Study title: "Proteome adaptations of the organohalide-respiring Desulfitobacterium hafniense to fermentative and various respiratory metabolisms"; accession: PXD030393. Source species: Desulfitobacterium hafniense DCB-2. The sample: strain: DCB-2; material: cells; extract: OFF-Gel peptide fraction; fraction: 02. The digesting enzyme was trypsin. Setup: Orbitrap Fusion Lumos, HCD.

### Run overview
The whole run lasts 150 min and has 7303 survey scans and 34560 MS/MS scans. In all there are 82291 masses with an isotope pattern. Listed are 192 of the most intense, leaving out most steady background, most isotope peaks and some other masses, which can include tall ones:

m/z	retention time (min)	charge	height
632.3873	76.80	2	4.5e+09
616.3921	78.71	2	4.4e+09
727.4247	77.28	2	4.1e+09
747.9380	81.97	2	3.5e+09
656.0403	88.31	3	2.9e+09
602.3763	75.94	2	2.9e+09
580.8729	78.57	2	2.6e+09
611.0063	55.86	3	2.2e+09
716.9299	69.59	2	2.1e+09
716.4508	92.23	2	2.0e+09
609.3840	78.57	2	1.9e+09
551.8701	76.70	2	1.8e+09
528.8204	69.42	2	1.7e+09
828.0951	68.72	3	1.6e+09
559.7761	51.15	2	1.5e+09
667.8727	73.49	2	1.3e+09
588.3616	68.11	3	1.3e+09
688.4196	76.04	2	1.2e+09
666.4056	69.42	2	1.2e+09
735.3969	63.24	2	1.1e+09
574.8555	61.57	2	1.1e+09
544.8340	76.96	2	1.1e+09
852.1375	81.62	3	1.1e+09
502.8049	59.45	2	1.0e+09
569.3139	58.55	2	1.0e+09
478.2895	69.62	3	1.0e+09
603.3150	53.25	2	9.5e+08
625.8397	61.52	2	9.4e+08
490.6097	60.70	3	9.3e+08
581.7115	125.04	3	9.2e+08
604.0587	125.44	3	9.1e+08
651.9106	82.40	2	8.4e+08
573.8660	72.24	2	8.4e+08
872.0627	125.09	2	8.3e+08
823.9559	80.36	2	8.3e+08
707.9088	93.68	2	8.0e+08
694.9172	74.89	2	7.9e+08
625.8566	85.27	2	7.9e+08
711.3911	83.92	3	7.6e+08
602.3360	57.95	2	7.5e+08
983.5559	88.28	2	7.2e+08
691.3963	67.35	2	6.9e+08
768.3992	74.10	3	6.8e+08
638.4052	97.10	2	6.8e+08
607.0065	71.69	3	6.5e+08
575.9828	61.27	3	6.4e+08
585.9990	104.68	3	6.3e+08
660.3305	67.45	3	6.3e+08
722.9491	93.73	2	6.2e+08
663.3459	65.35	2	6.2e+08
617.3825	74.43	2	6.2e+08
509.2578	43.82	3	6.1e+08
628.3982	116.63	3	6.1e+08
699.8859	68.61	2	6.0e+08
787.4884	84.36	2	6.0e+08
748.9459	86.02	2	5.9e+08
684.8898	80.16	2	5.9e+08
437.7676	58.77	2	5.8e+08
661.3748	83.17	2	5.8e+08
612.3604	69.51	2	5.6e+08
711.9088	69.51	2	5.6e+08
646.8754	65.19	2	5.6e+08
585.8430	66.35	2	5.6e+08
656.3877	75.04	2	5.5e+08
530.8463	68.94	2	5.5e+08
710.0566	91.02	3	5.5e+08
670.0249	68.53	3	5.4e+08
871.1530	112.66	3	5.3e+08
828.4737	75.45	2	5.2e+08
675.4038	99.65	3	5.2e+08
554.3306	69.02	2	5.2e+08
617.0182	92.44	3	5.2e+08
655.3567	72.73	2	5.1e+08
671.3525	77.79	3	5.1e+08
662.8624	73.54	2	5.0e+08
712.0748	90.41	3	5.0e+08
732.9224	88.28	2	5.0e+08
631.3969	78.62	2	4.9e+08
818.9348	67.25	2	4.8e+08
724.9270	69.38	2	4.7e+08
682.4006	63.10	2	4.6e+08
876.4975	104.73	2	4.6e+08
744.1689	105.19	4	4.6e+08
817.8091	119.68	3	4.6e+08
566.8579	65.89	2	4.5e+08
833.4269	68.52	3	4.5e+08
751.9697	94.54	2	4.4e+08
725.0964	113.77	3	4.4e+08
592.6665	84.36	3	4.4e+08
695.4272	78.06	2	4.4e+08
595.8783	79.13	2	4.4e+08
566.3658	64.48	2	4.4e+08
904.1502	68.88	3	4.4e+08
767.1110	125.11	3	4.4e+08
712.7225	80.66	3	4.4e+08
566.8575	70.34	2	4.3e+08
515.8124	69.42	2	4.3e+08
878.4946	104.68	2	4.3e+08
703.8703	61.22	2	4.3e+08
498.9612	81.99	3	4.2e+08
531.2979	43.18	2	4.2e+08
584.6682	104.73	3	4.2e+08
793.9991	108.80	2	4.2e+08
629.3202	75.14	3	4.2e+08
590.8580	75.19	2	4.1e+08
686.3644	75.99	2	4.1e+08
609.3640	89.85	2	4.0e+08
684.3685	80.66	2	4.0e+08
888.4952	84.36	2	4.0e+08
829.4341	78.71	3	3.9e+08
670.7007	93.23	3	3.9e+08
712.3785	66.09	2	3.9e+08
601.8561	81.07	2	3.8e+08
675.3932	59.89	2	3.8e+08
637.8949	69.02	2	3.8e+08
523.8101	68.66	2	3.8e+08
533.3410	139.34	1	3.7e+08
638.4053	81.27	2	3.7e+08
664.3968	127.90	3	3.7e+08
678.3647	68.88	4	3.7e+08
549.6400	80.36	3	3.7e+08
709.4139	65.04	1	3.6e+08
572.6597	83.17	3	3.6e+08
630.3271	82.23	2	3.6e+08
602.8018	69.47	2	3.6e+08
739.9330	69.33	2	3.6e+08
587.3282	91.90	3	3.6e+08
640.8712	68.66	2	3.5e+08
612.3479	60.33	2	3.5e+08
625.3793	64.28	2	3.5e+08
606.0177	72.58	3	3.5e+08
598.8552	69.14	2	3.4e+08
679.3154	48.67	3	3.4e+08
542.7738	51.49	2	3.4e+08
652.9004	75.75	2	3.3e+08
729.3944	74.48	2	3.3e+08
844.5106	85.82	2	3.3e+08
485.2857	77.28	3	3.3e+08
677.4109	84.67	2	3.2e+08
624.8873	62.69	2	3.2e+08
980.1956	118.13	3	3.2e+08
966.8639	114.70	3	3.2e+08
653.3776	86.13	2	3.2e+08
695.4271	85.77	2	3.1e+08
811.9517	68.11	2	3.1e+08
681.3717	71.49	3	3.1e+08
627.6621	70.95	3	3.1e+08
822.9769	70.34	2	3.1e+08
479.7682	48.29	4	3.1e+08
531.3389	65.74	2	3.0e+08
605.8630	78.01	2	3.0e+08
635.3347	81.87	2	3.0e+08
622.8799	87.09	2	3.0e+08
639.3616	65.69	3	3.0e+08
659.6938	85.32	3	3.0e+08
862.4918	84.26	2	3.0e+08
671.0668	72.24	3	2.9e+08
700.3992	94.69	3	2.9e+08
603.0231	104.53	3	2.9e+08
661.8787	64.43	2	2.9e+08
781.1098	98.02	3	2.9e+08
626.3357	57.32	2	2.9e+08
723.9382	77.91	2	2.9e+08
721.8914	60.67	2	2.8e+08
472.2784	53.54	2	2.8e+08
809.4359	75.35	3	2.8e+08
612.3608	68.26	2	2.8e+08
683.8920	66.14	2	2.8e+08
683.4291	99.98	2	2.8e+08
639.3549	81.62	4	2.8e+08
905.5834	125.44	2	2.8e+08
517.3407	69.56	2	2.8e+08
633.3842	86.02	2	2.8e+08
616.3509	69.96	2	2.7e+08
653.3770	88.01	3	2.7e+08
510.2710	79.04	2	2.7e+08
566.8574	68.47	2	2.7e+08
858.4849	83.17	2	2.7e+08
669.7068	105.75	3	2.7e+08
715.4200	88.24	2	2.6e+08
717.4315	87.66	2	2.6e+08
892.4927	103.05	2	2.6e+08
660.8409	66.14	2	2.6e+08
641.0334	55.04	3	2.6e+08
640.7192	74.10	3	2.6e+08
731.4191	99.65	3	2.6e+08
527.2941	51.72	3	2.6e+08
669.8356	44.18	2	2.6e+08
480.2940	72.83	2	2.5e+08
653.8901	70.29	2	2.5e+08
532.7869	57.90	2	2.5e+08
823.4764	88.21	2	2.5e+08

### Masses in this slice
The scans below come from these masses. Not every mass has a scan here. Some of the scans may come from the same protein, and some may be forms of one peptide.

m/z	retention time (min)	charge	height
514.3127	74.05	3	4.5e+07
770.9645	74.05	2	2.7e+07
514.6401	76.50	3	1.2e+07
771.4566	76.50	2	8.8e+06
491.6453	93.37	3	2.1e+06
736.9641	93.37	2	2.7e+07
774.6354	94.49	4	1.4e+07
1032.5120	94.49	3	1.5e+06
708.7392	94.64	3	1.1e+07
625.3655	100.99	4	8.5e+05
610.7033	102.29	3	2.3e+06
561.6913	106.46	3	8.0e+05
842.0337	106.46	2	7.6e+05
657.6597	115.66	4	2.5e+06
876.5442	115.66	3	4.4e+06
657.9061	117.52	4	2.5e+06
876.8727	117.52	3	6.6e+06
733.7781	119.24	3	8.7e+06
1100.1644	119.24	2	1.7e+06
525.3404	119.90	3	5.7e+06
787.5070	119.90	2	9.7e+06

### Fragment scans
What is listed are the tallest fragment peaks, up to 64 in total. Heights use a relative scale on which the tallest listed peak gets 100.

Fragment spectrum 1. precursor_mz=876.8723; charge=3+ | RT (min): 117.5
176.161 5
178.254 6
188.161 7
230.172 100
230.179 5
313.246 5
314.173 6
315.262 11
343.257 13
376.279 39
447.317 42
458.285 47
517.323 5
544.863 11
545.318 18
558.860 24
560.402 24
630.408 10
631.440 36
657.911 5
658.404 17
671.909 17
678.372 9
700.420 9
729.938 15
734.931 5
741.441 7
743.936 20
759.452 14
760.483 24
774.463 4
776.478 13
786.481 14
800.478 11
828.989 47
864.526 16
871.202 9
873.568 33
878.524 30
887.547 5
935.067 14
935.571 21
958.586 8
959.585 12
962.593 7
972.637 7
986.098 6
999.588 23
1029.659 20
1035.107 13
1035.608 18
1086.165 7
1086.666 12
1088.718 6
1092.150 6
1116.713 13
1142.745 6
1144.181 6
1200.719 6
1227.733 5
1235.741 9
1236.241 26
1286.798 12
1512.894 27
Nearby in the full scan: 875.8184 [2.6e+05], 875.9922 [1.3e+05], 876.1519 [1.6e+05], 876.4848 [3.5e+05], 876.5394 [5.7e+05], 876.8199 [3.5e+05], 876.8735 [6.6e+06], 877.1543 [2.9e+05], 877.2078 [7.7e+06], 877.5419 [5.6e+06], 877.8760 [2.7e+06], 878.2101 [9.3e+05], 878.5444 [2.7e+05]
Likeliest peptide: [TMT6plex]-LDSLTK[TMT6plex]PQ[Deamidated]GSLGVLEALAK[TMT6plex]
Confidence: 0.98
Other contenders: none found
Annotated peaks: 376.279 is y1, 447.317 is y2, 560.402 is y3, 631.440 is y4, 760.483 is y5, 873.568 is y6, 972.637 is y7, 1029.659 is y8, 1142.745 is y9, 1286.798 is y11, 1512.894 is y13, 986.098 is y15^2, 1086.165 is y17^2, 343.257 is b1, 458.285 is b2, 545.318 is b3, 658.404 is b4, 759.452 is b5, 1116.713 is b6, 558.860 is b6^2, 671.909 is b8^2, 700.420 is b9^2, 743.936 is b10^2, 800.478 is b11^2, 828.989 is b12^2, 878.524 is b13^2, 935.067 is b14^2, 999.588 is b15^2, 1035.107 is b16^2, 741.441 is b5-H2O, 734.931 is b10-H2O^2, 315.262 is a1, 517.323 is a3, 630.408 is a4, 1088.718 is a6, 871.202 is prec-NH3^3, 314.173 is LEA internal, 230.172 is whole tag, 935.571 is b14^2 isotope, 1035.608 is b16^2 isotope, 1086.666 is y17^2 isotope

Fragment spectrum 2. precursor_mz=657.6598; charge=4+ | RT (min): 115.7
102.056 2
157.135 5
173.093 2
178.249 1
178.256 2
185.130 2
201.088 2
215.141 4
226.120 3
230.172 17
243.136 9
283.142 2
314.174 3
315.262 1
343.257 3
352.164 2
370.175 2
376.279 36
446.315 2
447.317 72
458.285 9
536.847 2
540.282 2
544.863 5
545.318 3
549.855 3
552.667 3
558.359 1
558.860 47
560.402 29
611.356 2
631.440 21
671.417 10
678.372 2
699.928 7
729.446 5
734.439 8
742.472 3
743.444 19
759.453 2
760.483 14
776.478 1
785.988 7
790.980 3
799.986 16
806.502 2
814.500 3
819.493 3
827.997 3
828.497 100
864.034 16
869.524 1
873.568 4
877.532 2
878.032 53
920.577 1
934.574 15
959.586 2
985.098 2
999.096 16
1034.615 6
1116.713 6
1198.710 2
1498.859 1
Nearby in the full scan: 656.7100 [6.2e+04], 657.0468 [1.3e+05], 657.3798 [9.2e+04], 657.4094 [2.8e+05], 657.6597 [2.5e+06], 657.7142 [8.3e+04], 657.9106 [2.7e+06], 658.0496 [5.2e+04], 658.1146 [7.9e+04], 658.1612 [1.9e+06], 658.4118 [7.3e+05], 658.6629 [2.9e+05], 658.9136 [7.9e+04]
Relative to scan 1, this peptide measures about 0.98 Da lighter. Shared peaks include scan 1's b6, b6^2, y1, y2, y3, y4, y5 and y6. Shifted by that mass, divided by the ion's charge: that scan's b8^2 to 671.417, b9^2 to 699.928, b10^2 to 743.444, b11^2 to 799.986, b12^2 to 828.497.
Likeliest peptide: [TMT6plex]-LDSLTK[TMT6plex]PQGSLGVLEALAK[TMT6plex]
Confidence: 0.99
Other contenders: none found
Annotated peaks: 376.279 is y1, 447.317 is y2, 560.402 is y3, 631.440 is y4, 760.483 is y5, 873.568 is y6, 343.257 is b1, 458.285 is b2, 545.318 is b3, 759.453 is b5, 1116.713 is b6, 558.860 is b6^2, 671.417 is b8^2, 699.928 is b9^2, 743.444 is b10^2, 799.986 is b11^2, 828.497 is b12^2, 878.032 is b13^2, 934.574 is b14^2, 999.096 is b15^2, 1034.615 is b16^2, 742.472 is y5-H2O, 549.855 is b6-H2O^2, 734.439 is b10-H2O^2, 790.980 is b11-H2O^2, 819.493 is b12-H2O^2, 869.524 is b13-NH3^2, 315.262 is a1, 157.135 is AL-CO internal, 173.093 is EA-CO internal, 185.130 is AL internal, 201.088 is EA internal, 215.141 is LT internal, 226.120 is PQ internal, 243.136 is LE internal, 283.142 is PQG internal, 314.174 is LEA internal, 370.175 is PQGS internal, 540.282 is PQGSLG internal, 102.056 is immonium E, 230.172 is whole tag

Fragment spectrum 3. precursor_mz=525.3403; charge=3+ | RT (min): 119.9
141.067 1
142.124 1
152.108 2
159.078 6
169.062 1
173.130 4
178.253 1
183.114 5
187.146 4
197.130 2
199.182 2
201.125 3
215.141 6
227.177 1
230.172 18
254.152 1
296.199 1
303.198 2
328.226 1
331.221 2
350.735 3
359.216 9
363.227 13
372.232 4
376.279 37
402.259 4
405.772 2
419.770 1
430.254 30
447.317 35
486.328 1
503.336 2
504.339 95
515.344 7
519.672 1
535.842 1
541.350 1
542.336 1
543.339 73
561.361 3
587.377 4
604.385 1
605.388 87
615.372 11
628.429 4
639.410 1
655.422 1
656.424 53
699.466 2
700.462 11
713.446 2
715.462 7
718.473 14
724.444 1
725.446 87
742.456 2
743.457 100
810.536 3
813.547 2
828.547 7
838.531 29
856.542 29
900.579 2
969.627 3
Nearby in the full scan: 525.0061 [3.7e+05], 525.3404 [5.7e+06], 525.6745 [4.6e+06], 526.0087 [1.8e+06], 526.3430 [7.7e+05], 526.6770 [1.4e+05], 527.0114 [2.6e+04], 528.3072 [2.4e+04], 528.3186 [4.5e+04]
Likeliest peptide: [TMT6plex]-EALLSLLTGAK[TMT6plex]
Confidence: 0.99
Other contenders: none found
Annotated peaks: 376.279 is y1, 447.317 is y2, 504.339 is y3, 605.388 is y4, 303.198 is y4^2, 718.473 is y5, 359.216 is b1, 430.254 is b2, 543.339 is b3, 656.424 is b4, 743.457 is b5, 856.542 is b6, 969.627 is b7, 486.328 is y3-H2O, 587.377 is y4-H2O, 700.462 is y5-H2O, 350.735 is y5-H2O^2, 813.547 is y6-H2O, 900.579 is y7-H2O, 725.446 is b5-H2O, 838.531 is b6-H2O, 331.221 is a1, 402.259 is a2, 515.344 is a3, 628.429 is a4, 715.462 is a5, 828.547 is a6, 141.067 is TG-H2O internal, 159.078 is TG internal, 173.130 is LS-CO internal, 183.114 is LS-H2O internal, 187.146 is LT-CO internal, 197.130 is LT-H2O internal, 199.182 is LL-CO internal, 201.125 is LS internal, 215.141 is LT internal, 227.177 is LL internal, 328.226 is LLT internal, 230.172 is whole tag

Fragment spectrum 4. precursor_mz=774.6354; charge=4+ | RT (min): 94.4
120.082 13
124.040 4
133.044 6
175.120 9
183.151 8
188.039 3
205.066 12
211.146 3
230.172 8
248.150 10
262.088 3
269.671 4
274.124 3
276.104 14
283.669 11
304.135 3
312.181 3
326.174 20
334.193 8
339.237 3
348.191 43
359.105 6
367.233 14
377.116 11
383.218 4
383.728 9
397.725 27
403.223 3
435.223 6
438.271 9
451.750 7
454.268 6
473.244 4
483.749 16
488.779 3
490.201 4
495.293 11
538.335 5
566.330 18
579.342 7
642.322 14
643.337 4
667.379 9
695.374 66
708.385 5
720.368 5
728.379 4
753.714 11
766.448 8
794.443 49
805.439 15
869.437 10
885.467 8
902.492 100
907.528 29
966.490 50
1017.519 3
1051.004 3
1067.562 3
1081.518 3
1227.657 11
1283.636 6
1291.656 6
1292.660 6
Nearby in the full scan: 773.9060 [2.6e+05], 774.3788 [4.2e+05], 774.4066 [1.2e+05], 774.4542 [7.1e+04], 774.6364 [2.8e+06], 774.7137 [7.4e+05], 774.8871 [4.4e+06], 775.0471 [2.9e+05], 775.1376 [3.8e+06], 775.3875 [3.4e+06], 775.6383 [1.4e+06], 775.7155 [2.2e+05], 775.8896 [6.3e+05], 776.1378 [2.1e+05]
Likeliest peptide: [TMT6plex]-HAGAEVIC[Carbamidomethyl]TDVGM[Oxidation]AFPLDPPELM[Oxidation]AHR
Confidence: 0.99
Other contenders: none found
Annotated peaks: 175.120 is y1, 312.181 is y2, 383.218 is y3, 643.337 is y5, 869.437 is y7, 435.223 is y7^2, 966.490 is y8, 483.749 is y8^2, 1081.518 is y9, 1291.656 is y11, 367.233 is b1, 438.271 is b2, 495.293 is b3, 248.150 is b3^2, 566.330 is b4, 283.669 is b4^2, 695.374 is b5, 348.191 is b5^2, 794.443 is b6, 397.725 is b6^2, 907.528 is b7, 454.268 is b7^2, 1067.562 is b8, 1283.636 is b10, 642.322 is b10^2, 720.368 is b12^2, 579.342 is y5-CH4SO, 708.385 is y6-CH4SO, 805.439 is y7-CH4SO, 403.223 is y7-CH4SO^2, 902.492 is y8-CH4SO, 451.750 is y8-CH4SO^2, 1017.519 is y9-CH4SO, 1227.657 is y11-CH4SO, 339.237 is a1, 538.335 is a4, 667.379 is a5, 766.448 is a6, 183.151 is PL-CO internal, 205.066 is GM[Oxidation] internal, 211.146 is PL internal, 262.088 is C[Carbamidomethyl]T internal, 274.124 is IC[Carbamidomethyl] internal, 276.104 is GM[Oxidation]A internal, 304.135 is VGM[Oxidation] internal, 326.174 is PLD internal, 359.105 is C[Carbamidomethyl]TD-H2O internal, 377.116 is C[Carbamidomethyl]TD internal, 473.244 is FPLD internal, 490.201 is IC[Carbamidomethyl]TD internal, 120.082 is immonium F, 133.044 is immonium C(cam), 230.172 is whole tag, 1292.660 is y11 isotope

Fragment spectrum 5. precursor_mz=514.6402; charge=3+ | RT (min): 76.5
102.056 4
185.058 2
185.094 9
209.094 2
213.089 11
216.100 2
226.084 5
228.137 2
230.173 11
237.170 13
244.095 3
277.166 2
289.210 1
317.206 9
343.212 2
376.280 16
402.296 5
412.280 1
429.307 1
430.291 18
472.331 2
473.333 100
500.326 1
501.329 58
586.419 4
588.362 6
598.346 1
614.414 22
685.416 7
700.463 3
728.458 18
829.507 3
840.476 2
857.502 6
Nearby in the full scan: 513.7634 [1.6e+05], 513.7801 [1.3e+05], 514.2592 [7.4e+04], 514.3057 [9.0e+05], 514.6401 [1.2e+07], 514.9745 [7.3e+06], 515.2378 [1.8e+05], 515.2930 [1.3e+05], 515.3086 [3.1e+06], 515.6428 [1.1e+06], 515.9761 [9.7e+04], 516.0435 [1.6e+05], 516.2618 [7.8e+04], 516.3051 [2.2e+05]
Likeliest peptide: [TMT6plex]-SIAINQ[Deamidated]PDPK[TMT6plex]
Confidence: 0.98
Other contenders: none found
Annotated peaks: 376.280 is y1, 473.333 is y2, 237.170 is y2^2, 588.362 is y3, 685.416 is y4, 343.212 is y4^2, 317.206 is b1, 430.291 is b2, 501.329 is b3, 614.414 is b4, 728.458 is b5, 857.502 is b6, 412.280 is b2-H2O, 840.476 is b6-NH3, 289.210 is a1, 402.296 is a2, 586.419 is a4, 700.463 is a5, 829.507 is a6, 185.094 is PD-CO internal, 213.089 is PD internal, 216.100 is NQ[Deamidated]-CO internal, 228.137 is IN internal, 244.095 is NQ[Deamidated] internal, 230.173 is whole tag

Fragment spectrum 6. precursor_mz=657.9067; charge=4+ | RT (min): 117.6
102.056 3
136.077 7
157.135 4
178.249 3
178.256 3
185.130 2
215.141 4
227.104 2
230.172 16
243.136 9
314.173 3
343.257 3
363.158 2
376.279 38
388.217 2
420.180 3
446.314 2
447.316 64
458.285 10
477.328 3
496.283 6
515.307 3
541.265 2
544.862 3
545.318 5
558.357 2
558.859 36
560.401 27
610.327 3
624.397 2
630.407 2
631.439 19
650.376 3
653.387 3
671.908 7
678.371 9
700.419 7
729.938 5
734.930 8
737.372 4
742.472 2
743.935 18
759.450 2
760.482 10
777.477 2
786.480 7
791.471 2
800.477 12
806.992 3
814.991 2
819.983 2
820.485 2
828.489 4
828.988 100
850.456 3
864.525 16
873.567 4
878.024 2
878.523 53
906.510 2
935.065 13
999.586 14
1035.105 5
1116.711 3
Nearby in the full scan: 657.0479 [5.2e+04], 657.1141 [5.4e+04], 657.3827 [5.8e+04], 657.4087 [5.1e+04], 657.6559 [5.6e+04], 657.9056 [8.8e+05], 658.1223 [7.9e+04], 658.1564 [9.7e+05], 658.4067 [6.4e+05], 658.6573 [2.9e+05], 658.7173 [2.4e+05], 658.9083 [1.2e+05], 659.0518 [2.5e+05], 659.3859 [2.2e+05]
Same neutral mass as scan 1, in a different charge state and at about the same time. The peaks in common include that scan's b15^2, b16^2, y1, y2, y3, y4, y5 and y6.
Likeliest peptide: [TMT6plex]-LDSLTK[TMT6plex]PQ[Deamidated]GSLGVLEALAK[TMT6plex]
Confidence: 0.95
Other contenders: none found
Annotated peaks: 376.279 is y1, 447.316 is y2, 560.401 is y3, 631.439 is y4, 760.482 is y5, 873.567 is y6, 343.257 is b1, 458.285 is b2, 545.318 is b3, 759.450 is b5, 1116.711 is b6, 558.859 is b6^2, 671.908 is b8^2, 700.419 is b9^2, 743.935 is b10^2, 800.477 is b11^2, 828.988 is b12^2, 878.523 is b13^2, 935.065 is b14^2, 999.586 is b15^2, 1035.105 is b16^2, 742.472 is y5-H2O, 734.930 is b10-H2O^2, 791.471 is b11-H2O^2, 819.983 is b12-H2O^2, 157.135 is AL-CO internal, 185.130 is AL internal, 215.141 is LT internal, 227.104 is PQ[Deamidated] internal, 243.136 is LE internal, 314.173 is LEA internal, 541.265 is PQ[Deamidated]GSLG internal, 102.056 is immonium E, 230.172 is whole tag, 820.485 is b12-H2O^2 isotope

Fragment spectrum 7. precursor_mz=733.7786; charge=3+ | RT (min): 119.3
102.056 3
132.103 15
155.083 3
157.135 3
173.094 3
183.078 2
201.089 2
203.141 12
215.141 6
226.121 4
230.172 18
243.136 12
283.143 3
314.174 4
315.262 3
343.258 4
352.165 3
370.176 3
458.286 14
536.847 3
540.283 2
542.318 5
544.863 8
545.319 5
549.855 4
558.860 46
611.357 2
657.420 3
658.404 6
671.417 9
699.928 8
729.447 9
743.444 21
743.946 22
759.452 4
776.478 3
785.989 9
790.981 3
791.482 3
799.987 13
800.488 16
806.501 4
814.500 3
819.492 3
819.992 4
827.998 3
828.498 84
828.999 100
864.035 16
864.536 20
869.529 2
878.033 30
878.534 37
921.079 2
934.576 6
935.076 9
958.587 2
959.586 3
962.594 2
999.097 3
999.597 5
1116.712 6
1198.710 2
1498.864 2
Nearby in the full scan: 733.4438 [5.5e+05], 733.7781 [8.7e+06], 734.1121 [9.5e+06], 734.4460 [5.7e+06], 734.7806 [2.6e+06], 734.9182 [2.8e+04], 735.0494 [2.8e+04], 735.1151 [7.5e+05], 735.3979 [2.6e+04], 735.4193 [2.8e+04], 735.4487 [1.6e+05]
Compared with scan 2, the neutral mass is about 428.30 Da lighter. The peaks in common include that scan's b8^2, b9^2, b10^2, b11^2, b12^2, b13^2, b14^2 and b15^2. Shifted by that mass: scan 2's y3 to 132.103 (y1 here), y4 to 203.141 (y2 here).
Likeliest peptide: [TMT6plex]-LDSLTK[TMT6plex]PQGSLGVLEAL
Confidence: 0.99
Other contenders: none found
Annotated peaks: 132.103 is y1, 203.141 is y2, 343.258 is b1, 458.286 is b2, 545.319 is b3, 658.404 is b4, 759.452 is b5, 1116.712 is b6, 558.860 is b6^2, 671.417 is b8^2, 699.928 is b9^2, 743.444 is b10^2, 799.987 is b11^2, 828.498 is b12^2, 878.033 is b13^2, 934.576 is b14^2, 999.097 is b15^2, 314.174 is y3-H2O, 549.855 is b6-H2O^2, 790.981 is b11-H2O^2, 819.492 is b12-H2O^2, 819.992 is b12-NH3^2, 315.262 is a1, 173.094 is EA-CO internal, 183.078 is EA-H2O internal, 201.089 is EA internal, 215.141 is LT internal, 226.121 is PQ internal, 243.136 is LE internal, 283.143 is PQG internal, 370.176 is PQGS internal, 540.283 is PQGSLG internal, 102.056 is immonium E, 230.172 is whole tag, 743.946 is b10^2 isotope, 791.482 is b11-H2O^2 isotope, 800.488 is b11^2 isotope, 828.999 is b12^2 isotope, 878.534 is b13^2 isotope, 935.076 is b14^2 isotope, 999.597 is b15^2 isotope

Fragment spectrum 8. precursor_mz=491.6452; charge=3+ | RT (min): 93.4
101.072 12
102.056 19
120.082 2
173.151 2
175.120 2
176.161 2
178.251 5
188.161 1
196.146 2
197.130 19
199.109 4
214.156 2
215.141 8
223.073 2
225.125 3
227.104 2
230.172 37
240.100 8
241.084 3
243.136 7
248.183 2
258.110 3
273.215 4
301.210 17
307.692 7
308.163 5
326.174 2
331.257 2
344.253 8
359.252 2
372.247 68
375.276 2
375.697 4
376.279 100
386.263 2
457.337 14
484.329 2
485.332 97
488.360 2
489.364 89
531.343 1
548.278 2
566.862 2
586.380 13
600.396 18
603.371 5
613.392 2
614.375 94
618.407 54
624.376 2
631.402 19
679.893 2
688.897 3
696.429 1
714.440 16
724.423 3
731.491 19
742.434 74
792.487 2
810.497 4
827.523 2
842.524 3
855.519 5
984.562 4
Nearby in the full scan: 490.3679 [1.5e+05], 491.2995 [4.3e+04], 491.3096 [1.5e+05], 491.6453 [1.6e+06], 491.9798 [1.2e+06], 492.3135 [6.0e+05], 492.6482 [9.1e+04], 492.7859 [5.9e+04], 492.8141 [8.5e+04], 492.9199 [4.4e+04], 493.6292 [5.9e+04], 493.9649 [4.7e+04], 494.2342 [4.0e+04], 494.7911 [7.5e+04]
Likeliest peptide: [TMT6plex]-AALEQLELK[TMT6plex]
Confidence: 0.99
Other contenders: none found
Annotated peaks: 376.279 is y1, 489.364 is y2, 618.407 is y3, 731.491 is y4, 301.210 is b1, 372.247 is b2, 485.332 is b3, 614.375 is b4, 742.434 is b5, 855.519 is b6, 984.562 is b7, 359.252 is y1-NH3, 600.396 is y3-H2O, 842.524 is y5-NH3, 724.423 is b5-H2O, 273.215 is a1, 344.253 is a2, 457.337 is a3, 586.380 is a4, 714.440 is a5, 827.523 is a6, 215.141 is LE-CO internal, 225.125 is LE-H2O internal, 240.100 is EQ-H2O internal, 243.136 is LE internal, 258.110 is EQ internal, 101.072 is immonium Q, 102.056 is immonium E, 230.172 is whole tag

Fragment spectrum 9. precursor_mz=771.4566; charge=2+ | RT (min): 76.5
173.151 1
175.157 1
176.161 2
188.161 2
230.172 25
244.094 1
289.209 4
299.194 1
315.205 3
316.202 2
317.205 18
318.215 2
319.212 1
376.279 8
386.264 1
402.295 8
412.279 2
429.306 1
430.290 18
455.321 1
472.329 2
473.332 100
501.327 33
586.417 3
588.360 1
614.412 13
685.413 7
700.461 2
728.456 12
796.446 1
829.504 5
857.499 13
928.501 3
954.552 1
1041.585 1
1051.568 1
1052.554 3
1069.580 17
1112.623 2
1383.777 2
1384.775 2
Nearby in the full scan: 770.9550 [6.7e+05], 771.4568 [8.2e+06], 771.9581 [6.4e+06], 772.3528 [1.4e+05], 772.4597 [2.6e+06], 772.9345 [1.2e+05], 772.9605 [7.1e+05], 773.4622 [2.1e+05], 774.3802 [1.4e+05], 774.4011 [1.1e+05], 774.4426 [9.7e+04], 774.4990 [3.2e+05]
The same neutral mass as scan 5, at another charge and at about the same time. Recurring here: scan 5's b3, b4, b5, b6, y1, y2, y3 and y4.
Likeliest peptide: [TMT6plex]-SIAINQ[Deamidated]PDPK[TMT6plex]
Confidence: 0.98
Other contenders: none found
Annotated peaks: 376.279 is y1, 473.332 is y2, 588.360 is y3, 685.413 is y4, 928.501 is y6, 1041.585 is y7, 1112.623 is y8, 317.205 is b1, 430.290 is b2, 501.327 is b3, 614.412 is b4, 728.456 is b5, 857.499 is b6, 954.552 is b7, 1069.580 is b8, 455.321 is y2-H2O, 796.446 is y5-H2O, 412.279 is b2-H2O, 1051.568 is b8-H2O, 1052.554 is b8-NH3, 289.209 is a1, 402.295 is a2, 586.417 is a4, 700.461 is a5, 829.504 is a6, 244.094 is NQ[Deamidated] internal, 230.172 is whole tag

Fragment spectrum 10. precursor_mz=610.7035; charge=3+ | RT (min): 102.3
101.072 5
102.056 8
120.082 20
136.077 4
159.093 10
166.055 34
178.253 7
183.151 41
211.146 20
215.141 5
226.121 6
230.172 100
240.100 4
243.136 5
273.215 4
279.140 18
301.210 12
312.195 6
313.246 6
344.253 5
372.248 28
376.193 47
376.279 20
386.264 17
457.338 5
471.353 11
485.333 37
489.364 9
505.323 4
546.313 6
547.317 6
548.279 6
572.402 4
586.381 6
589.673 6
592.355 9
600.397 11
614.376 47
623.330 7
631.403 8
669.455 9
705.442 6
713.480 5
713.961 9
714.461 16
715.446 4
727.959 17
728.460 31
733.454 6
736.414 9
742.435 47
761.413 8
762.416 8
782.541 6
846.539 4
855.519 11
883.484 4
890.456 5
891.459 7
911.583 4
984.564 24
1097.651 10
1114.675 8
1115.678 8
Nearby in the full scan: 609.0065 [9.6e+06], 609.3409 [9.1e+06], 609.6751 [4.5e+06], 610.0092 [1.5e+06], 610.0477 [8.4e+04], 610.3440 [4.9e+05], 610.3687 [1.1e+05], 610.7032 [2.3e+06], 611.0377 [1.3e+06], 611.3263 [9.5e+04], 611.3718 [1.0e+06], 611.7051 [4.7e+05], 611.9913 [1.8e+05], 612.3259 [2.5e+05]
Relative to scan 8, the neutral mass is about 357.17 Da heavier. Shared peaks include that scan's b1, b2, b3, b4, b5, b6 and b7. Moved by the same mass: scan 8's y1 to 733.454 (y4 here), y2 to 846.539 (y5 here).
Likeliest peptide: [TMT6plex]-AALEQLELK[TMT6plex]PIM[Oxidation]
Confidence: 0.99
Other contenders: none found
Annotated peaks: 166.055 is y1, 279.140 is y2, 376.193 is y3, 733.454 is y4, 846.539 is y5, 301.210 is b1, 372.248 is b2, 485.333 is b3, 614.376 is b4, 742.435 is b5, 855.519 is b6, 984.564 is b7, 1097.651 is b8, 727.959 is b9^2, 215.141 is y2-CH4SO, 312.195 is y3-CH4SO, 669.455 is y4-CH4SO, 715.446 is y4-H2O, 782.541 is y5-CH4SO, 911.583 is y6-CH4SO, 273.215 is a1, 344.253 is a2, 457.338 is a3, 586.381 is a4, 183.151 is PI-CO internal, 211.146 is PI internal, 243.136 is LE internal, 471.353 is LK[TMT6plex] internal, 600.397 is ELK[TMT6plex] internal, 713.480 is LELK[TMT6plex] internal, 101.072 is immonium Q, 102.056 is immonium E, 230.172 is whole tag

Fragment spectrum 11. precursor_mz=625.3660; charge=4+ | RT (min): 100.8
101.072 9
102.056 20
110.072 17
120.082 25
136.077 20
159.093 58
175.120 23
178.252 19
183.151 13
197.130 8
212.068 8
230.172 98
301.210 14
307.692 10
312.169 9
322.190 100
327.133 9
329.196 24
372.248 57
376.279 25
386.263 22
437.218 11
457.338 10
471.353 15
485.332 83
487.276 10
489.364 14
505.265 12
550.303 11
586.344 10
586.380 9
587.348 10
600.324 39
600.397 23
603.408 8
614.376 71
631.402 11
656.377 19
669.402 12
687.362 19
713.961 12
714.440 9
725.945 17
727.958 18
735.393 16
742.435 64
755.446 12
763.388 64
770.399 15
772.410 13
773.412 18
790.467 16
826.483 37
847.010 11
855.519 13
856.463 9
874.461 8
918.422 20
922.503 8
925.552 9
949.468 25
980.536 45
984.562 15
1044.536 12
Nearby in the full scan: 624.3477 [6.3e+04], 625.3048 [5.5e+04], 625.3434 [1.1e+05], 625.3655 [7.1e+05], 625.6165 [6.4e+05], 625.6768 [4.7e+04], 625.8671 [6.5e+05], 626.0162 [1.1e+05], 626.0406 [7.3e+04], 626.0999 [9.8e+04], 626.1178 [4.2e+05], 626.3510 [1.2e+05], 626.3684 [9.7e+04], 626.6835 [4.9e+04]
Against scan 10, this peptide measures about 668.35 Da heavier. The peaks in common include that scan's b1, b2, b3, b4, b5, b6, b7 and b9^2. Moved by the same mass: scan 10's y3 to 1044.536 (y8 here).
Likeliest peptide: [TMT6plex]-AALEQLELK[TMT6plex]PIM[Oxidation]HLDFR
Confidence: 0.99
Other contenders: none found
Annotated peaks: 175.120 is y1, 322.190 is y2, 437.218 is y3, 550.303 is y4, 687.362 is y5, 1044.536 is y8, 586.344 is y12^3, 301.210 is b1, 372.248 is b2, 485.332 is b3, 614.376 is b4, 742.435 is b5, 855.519 is b6, 984.562 is b7, 727.958 is b9^2, 770.399 is y6-CH4SO, 980.536 is y8-CH4SO, 457.338 is a3, 586.380 is a4, 714.440 is a5, 600.397 is ELK[TMT6plex] internal, 101.072 is immonium Q, 102.056 is immonium E, 110.072 is immonium H, 120.082 is immonium F, 230.172 is whole tag

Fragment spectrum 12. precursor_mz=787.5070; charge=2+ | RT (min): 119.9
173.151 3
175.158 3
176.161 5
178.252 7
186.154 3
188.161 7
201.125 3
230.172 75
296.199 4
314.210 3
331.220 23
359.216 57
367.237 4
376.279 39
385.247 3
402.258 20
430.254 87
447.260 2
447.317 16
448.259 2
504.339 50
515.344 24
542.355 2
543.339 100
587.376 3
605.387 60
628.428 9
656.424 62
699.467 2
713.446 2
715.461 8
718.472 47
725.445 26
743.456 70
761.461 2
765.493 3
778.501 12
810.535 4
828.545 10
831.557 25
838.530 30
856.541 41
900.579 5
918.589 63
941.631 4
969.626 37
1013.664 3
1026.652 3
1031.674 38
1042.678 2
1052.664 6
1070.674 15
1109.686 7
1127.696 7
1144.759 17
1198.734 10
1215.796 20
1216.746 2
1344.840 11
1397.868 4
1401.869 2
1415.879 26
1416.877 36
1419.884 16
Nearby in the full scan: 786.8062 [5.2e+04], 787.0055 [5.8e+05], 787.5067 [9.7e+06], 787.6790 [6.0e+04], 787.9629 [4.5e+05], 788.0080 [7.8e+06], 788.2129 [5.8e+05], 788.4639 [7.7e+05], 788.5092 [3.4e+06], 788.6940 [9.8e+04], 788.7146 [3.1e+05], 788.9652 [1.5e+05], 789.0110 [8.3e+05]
Same neutral mass as scan 3, at another charge and at about the same time. Shared peaks include scan 3's b5, b6, b7, y1, y2, y3, y4 and y5.
Likeliest peptide: [TMT6plex]-EALLSLLTGAK[TMT6plex]
Confidence: 0.99
Other contenders: none found
Annotated peaks: 376.279 is y1, 447.317 is y2, 504.339 is y3, 605.387 is y4, 718.472 is y5, 831.557 is y6, 918.589 is y7, 1031.674 is y8, 1144.759 is y9, 1215.796 is y10, 359.216 is b1, 430.254 is b2, 543.339 is b3, 656.424 is b4, 743.456 is b5, 856.541 is b6, 969.626 is b7, 1070.674 is b8, 1127.696 is b9, 1198.734 is b10, 587.376 is y4-H2O, 900.579 is y7-H2O, 1013.664 is y8-H2O, 725.445 is b5-H2O, 838.530 is b6-H2O, 1052.664 is b8-H2O, 1109.686 is b9-H2O, 331.220 is a1, 402.258 is a2, 515.344 is a3, 628.428 is a4, 715.461 is a5, 828.545 is a6, 941.631 is a7, 1042.678 is a8, 778.501 is prec-H2O^2, 201.125 is LS internal, 296.199 is LLS-H2O internal, 314.210 is LLS internal, 385.247 is ALLS internal, 230.172 is whole tag

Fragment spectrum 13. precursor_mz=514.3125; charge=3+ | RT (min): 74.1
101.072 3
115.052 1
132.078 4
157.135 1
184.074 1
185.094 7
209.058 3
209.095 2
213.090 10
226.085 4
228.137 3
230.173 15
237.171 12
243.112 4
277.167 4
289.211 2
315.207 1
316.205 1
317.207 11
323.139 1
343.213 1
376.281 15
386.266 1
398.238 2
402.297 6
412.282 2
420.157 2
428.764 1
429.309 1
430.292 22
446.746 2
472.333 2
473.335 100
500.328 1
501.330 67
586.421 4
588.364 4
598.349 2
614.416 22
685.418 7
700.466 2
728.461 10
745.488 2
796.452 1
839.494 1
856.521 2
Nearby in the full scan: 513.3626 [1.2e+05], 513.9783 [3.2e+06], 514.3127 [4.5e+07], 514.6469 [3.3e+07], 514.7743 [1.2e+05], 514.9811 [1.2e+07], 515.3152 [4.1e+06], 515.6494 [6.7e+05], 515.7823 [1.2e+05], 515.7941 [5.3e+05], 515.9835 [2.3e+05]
Relative to scan 9, this peptide measures about 0.98 Da lighter. Recurring here: scan 9's b2, b3, b4, b5, y1, y2, y3 and y4. Moved by the same mass: that scan's b6 to 856.521.
Likeliest peptide: [TMT6plex]-SIAINQPDPK[TMT6plex]
Confidence: 0.99
Other contenders: none found
Annotated peaks: 376.281 is y1, 473.335 is y2, 237.171 is y2^2, 588.364 is y3, 685.418 is y4, 343.213 is y4^2, 317.207 is b1, 430.292 is b2, 501.330 is b3, 614.416 is b4, 728.461 is b5, 856.521 is b6, 796.452 is y5-NH3, 398.238 is y5-H2O^2, 412.282 is b2-H2O, 839.494 is b6-NH3, 289.211 is a1, 402.297 is a2, 586.421 is a4, 700.466 is a5, 185.094 is PD-CO internal, 213.090 is PD internal, 228.137 is IN internal, 243.112 is NQ internal, 101.072 is immonium Q, 230.173 is whole tag

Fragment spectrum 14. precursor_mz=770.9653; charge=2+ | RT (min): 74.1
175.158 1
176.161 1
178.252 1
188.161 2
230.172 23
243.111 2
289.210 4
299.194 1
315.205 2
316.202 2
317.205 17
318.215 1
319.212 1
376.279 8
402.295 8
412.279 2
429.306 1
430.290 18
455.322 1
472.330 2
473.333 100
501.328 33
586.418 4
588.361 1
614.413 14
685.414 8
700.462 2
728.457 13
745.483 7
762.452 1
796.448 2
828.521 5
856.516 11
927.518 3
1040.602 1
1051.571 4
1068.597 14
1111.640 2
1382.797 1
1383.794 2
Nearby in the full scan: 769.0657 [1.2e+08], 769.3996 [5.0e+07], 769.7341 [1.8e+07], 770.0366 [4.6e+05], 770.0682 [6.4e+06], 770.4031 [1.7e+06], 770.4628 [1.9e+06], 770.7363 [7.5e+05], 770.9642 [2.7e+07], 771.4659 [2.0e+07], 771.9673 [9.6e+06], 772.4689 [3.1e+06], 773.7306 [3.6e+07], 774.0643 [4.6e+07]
The same neutral mass as scan 13, in a different charge state and at about the same time. Shared peaks include scan 13's b3, b4, b5, b6, y1, y2, y3 and y4.
Likeliest peptide: [TMT6plex]-SIAINQPDPK[TMT6plex]
Confidence: 0.99
Other contenders: none found
Annotated peaks: 376.279 is y1, 473.333 is y2, 588.361 is y3, 685.414 is y4, 927.518 is y6, 1040.602 is y7, 1111.640 is y8, 317.205 is b1, 430.290 is b2, 501.328 is b3, 614.413 is b4, 728.457 is b5, 856.516 is b6, 1068.597 is b8, 455.322 is y2-H2O, 796.448 is y5-NH3, 412.279 is b2-H2O, 1051.571 is b8-NH3, 289.210 is a1, 402.295 is a2, 586.418 is a4, 700.462 is a5, 828.521 is a6, 762.452 is prec-NH3^2, 243.111 is NQ internal, 230.172 is whole tag

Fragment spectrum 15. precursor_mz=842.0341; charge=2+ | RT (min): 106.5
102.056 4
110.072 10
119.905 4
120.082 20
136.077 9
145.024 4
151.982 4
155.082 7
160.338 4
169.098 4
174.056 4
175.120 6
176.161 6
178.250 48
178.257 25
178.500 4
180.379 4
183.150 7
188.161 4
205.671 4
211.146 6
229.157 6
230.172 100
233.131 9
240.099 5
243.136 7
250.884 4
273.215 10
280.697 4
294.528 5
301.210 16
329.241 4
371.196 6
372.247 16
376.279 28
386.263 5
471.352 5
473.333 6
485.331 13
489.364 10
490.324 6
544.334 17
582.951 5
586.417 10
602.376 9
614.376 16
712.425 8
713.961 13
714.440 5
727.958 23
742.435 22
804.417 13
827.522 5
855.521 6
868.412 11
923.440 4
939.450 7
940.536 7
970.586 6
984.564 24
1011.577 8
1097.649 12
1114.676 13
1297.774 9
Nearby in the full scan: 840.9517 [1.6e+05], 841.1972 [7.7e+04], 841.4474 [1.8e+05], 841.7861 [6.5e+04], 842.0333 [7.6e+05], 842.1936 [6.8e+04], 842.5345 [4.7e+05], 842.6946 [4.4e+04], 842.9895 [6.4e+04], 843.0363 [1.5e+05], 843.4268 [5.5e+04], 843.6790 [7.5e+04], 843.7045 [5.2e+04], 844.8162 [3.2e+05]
Relative to scan 8, this peptide measures about 210.14 Da heavier. Recurring here: that scan's b1, b2, b3, b4, b5, b6 and b7. Moved by the same mass: that scan's y1 to 586.417 (y3 here).
Likeliest peptide: [TMT6plex]-AALEQLELK[TMT6plex]PI
Confidence: 0.99
Other contenders: none found
Annotated peaks: 229.157 is y2, 586.417 is y3, 301.210 is b1, 372.247 is b2, 485.331 is b3, 614.376 is b4, 742.435 is b5, 855.521 is b6, 984.564 is b7, 1097.649 is b8, 727.958 is b9^2, 211.146 is y2-H2O, 273.215 is a1, 714.440 is a5, 827.522 is a6, 371.196 is LEQ internal, 102.056 is immonium E, 230.172 is whole tag

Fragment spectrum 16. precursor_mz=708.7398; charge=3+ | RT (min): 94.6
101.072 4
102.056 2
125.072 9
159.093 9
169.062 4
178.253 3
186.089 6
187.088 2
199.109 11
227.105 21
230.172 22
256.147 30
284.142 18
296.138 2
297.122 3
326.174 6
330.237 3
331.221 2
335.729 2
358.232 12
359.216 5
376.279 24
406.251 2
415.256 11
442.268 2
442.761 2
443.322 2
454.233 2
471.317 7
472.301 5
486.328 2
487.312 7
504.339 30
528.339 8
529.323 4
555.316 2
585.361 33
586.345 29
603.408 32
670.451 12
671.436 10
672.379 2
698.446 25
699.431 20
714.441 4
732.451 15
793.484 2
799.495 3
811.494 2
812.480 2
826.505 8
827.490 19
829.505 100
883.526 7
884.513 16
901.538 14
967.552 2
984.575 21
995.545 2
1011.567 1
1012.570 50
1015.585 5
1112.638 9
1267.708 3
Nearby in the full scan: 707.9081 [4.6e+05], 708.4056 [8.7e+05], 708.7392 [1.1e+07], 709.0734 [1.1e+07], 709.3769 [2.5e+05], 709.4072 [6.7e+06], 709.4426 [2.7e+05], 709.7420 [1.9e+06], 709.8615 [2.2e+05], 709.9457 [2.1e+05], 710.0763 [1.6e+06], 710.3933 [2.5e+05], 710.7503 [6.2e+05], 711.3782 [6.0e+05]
Likeliest peptide: [TMT6plex]-QLGGIQ[Deamidated]GQPWPEVQK[TMT6plex]
Confidence: 0.45
Other contenders: [TMT6plex]-QLGGIQGQ[Deamidated]PWPEVQK[TMT6plex], probability 0.30; [TMT6plex]-Q[Deamidated]LGGIQGQPWPEVQK[TMT6plex], probability 0.20
Annotated peaks under the best match: 376.279 is y1, 504.339 is y2, 603.408 is y3, 732.451 is y4, 829.505 is y5, 415.256 is y5^2, 1015.585 is y6, 1112.638 is y7, 358.232 is b1, 471.317 is b2, 528.339 is b3, 585.361 is b4, 698.446 is b5, 827.490 is b6, 884.513 is b7, 1012.570 is b8, 486.328 is y2-H2O, 487.312 is y2-NH3, 714.441 is y4-H2O, 811.494 is y5-H2O, 812.480 is y5-NH3, 406.251 is y5-H2O^2, 995.545 is b8-NH3, 330.237 is a1, 443.322 is a2, 670.451 is a5, 799.495 is a6, 984.575 is a8, 186.089 is GQ internal, 199.109 is PE-CO internal, 227.105 is PE internal, 256.147 is PW-CO internal, 284.142 is PW internal, 326.174 is PEV internal, 454.233 is PEVQ internal, 101.072 is immonium Q, 102.056 is immonium E, 159.093 is immonium W, 230.172 is whole tag

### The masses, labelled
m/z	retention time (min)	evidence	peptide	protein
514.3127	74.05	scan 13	[TMT6plex]-SIAINQPDPK[TMT6plex]	cobT
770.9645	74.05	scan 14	[TMT6plex]-SIAINQPDPK[TMT6plex]	cobT
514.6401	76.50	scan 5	[TMT6plex]-SIAINQ[Deamidated]PDPK[TMT6plex]	cobT
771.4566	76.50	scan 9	[TMT6plex]-SIAINQ[Deamidated]PDPK[TMT6plex]	cobT
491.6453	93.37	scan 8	[TMT6plex]-AALEQLELK[TMT6plex]	cobT
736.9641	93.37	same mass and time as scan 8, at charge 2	[TMT6plex]-AALEQLELK[TMT6plex]	cobT
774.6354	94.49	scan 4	[TMT6plex]-HAGAEVIC[Carbamidomethyl]TDVGM[Oxidation]AFPLDPPELM[Oxidation]AHR	cobT
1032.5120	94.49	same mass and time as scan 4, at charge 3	[TMT6plex]-HAGAEVIC[Carbamidomethyl]TDVGM[Oxidation]AFPLDPPELM[Oxidation]AHR	cobT
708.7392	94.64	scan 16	[TMT6plex]-QLGGIQ[Deamidated]GQPWPEVQK[TMT6plex] (site uncertain)	cobT
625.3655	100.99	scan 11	[TMT6plex]-AALEQLELK[TMT6plex]PIM[Oxidation]HLDFR	cobT
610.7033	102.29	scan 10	[TMT6plex]-AALEQLELK[TMT6plex]PIM[Oxidation]	cobT
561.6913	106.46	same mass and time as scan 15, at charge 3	[TMT6plex]-AALEQLELK[TMT6plex]PI	cobT
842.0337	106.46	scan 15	[TMT6plex]-AALEQLELK[TMT6plex]PI	cobT
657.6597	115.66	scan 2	[TMT6plex]-LDSLTK[TMT6plex]PQGSLGVLEALAK[TMT6plex]	cobT
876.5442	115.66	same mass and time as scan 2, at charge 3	[TMT6plex]-LDSLTK[TMT6plex]PQGSLGVLEALAK[TMT6plex]	cobT
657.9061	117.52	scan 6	[TMT6plex]-LDSLTK[TMT6plex]PQ[Deamidated]GSLGVLEALAK[TMT6plex]	cobT
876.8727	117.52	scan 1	[TMT6plex]-LDSLTK[TMT6plex]PQ[Deamidated]GSLGVLEALAK[TMT6plex]	cobT
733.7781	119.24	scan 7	[TMT6plex]-LDSLTK[TMT6plex]PQGSLGVLEAL	cobT
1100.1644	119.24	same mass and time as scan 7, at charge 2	[TMT6plex]-LDSLTK[TMT6plex]PQGSLGVLEAL	cobT
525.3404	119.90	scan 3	[TMT6plex]-EALLSLLTGAK[TMT6plex]	cobT
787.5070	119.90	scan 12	[TMT6plex]-EALLSLLTGAK[TMT6plex]	cobT

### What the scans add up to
- Scans 1, 2, 3, 4, 5, 6, 7, 8, 9, 10, 11, 12, 13, 14, 15 and 16: 10 peptides of Nicotinate-nucleotide--dimethylbenzimidazole phosphoribosyltransferase (cobT, B8G2F3). These scans cover residues 44-77, 122-147, 165-175, 238-247 and 316-332 of its 368 residues.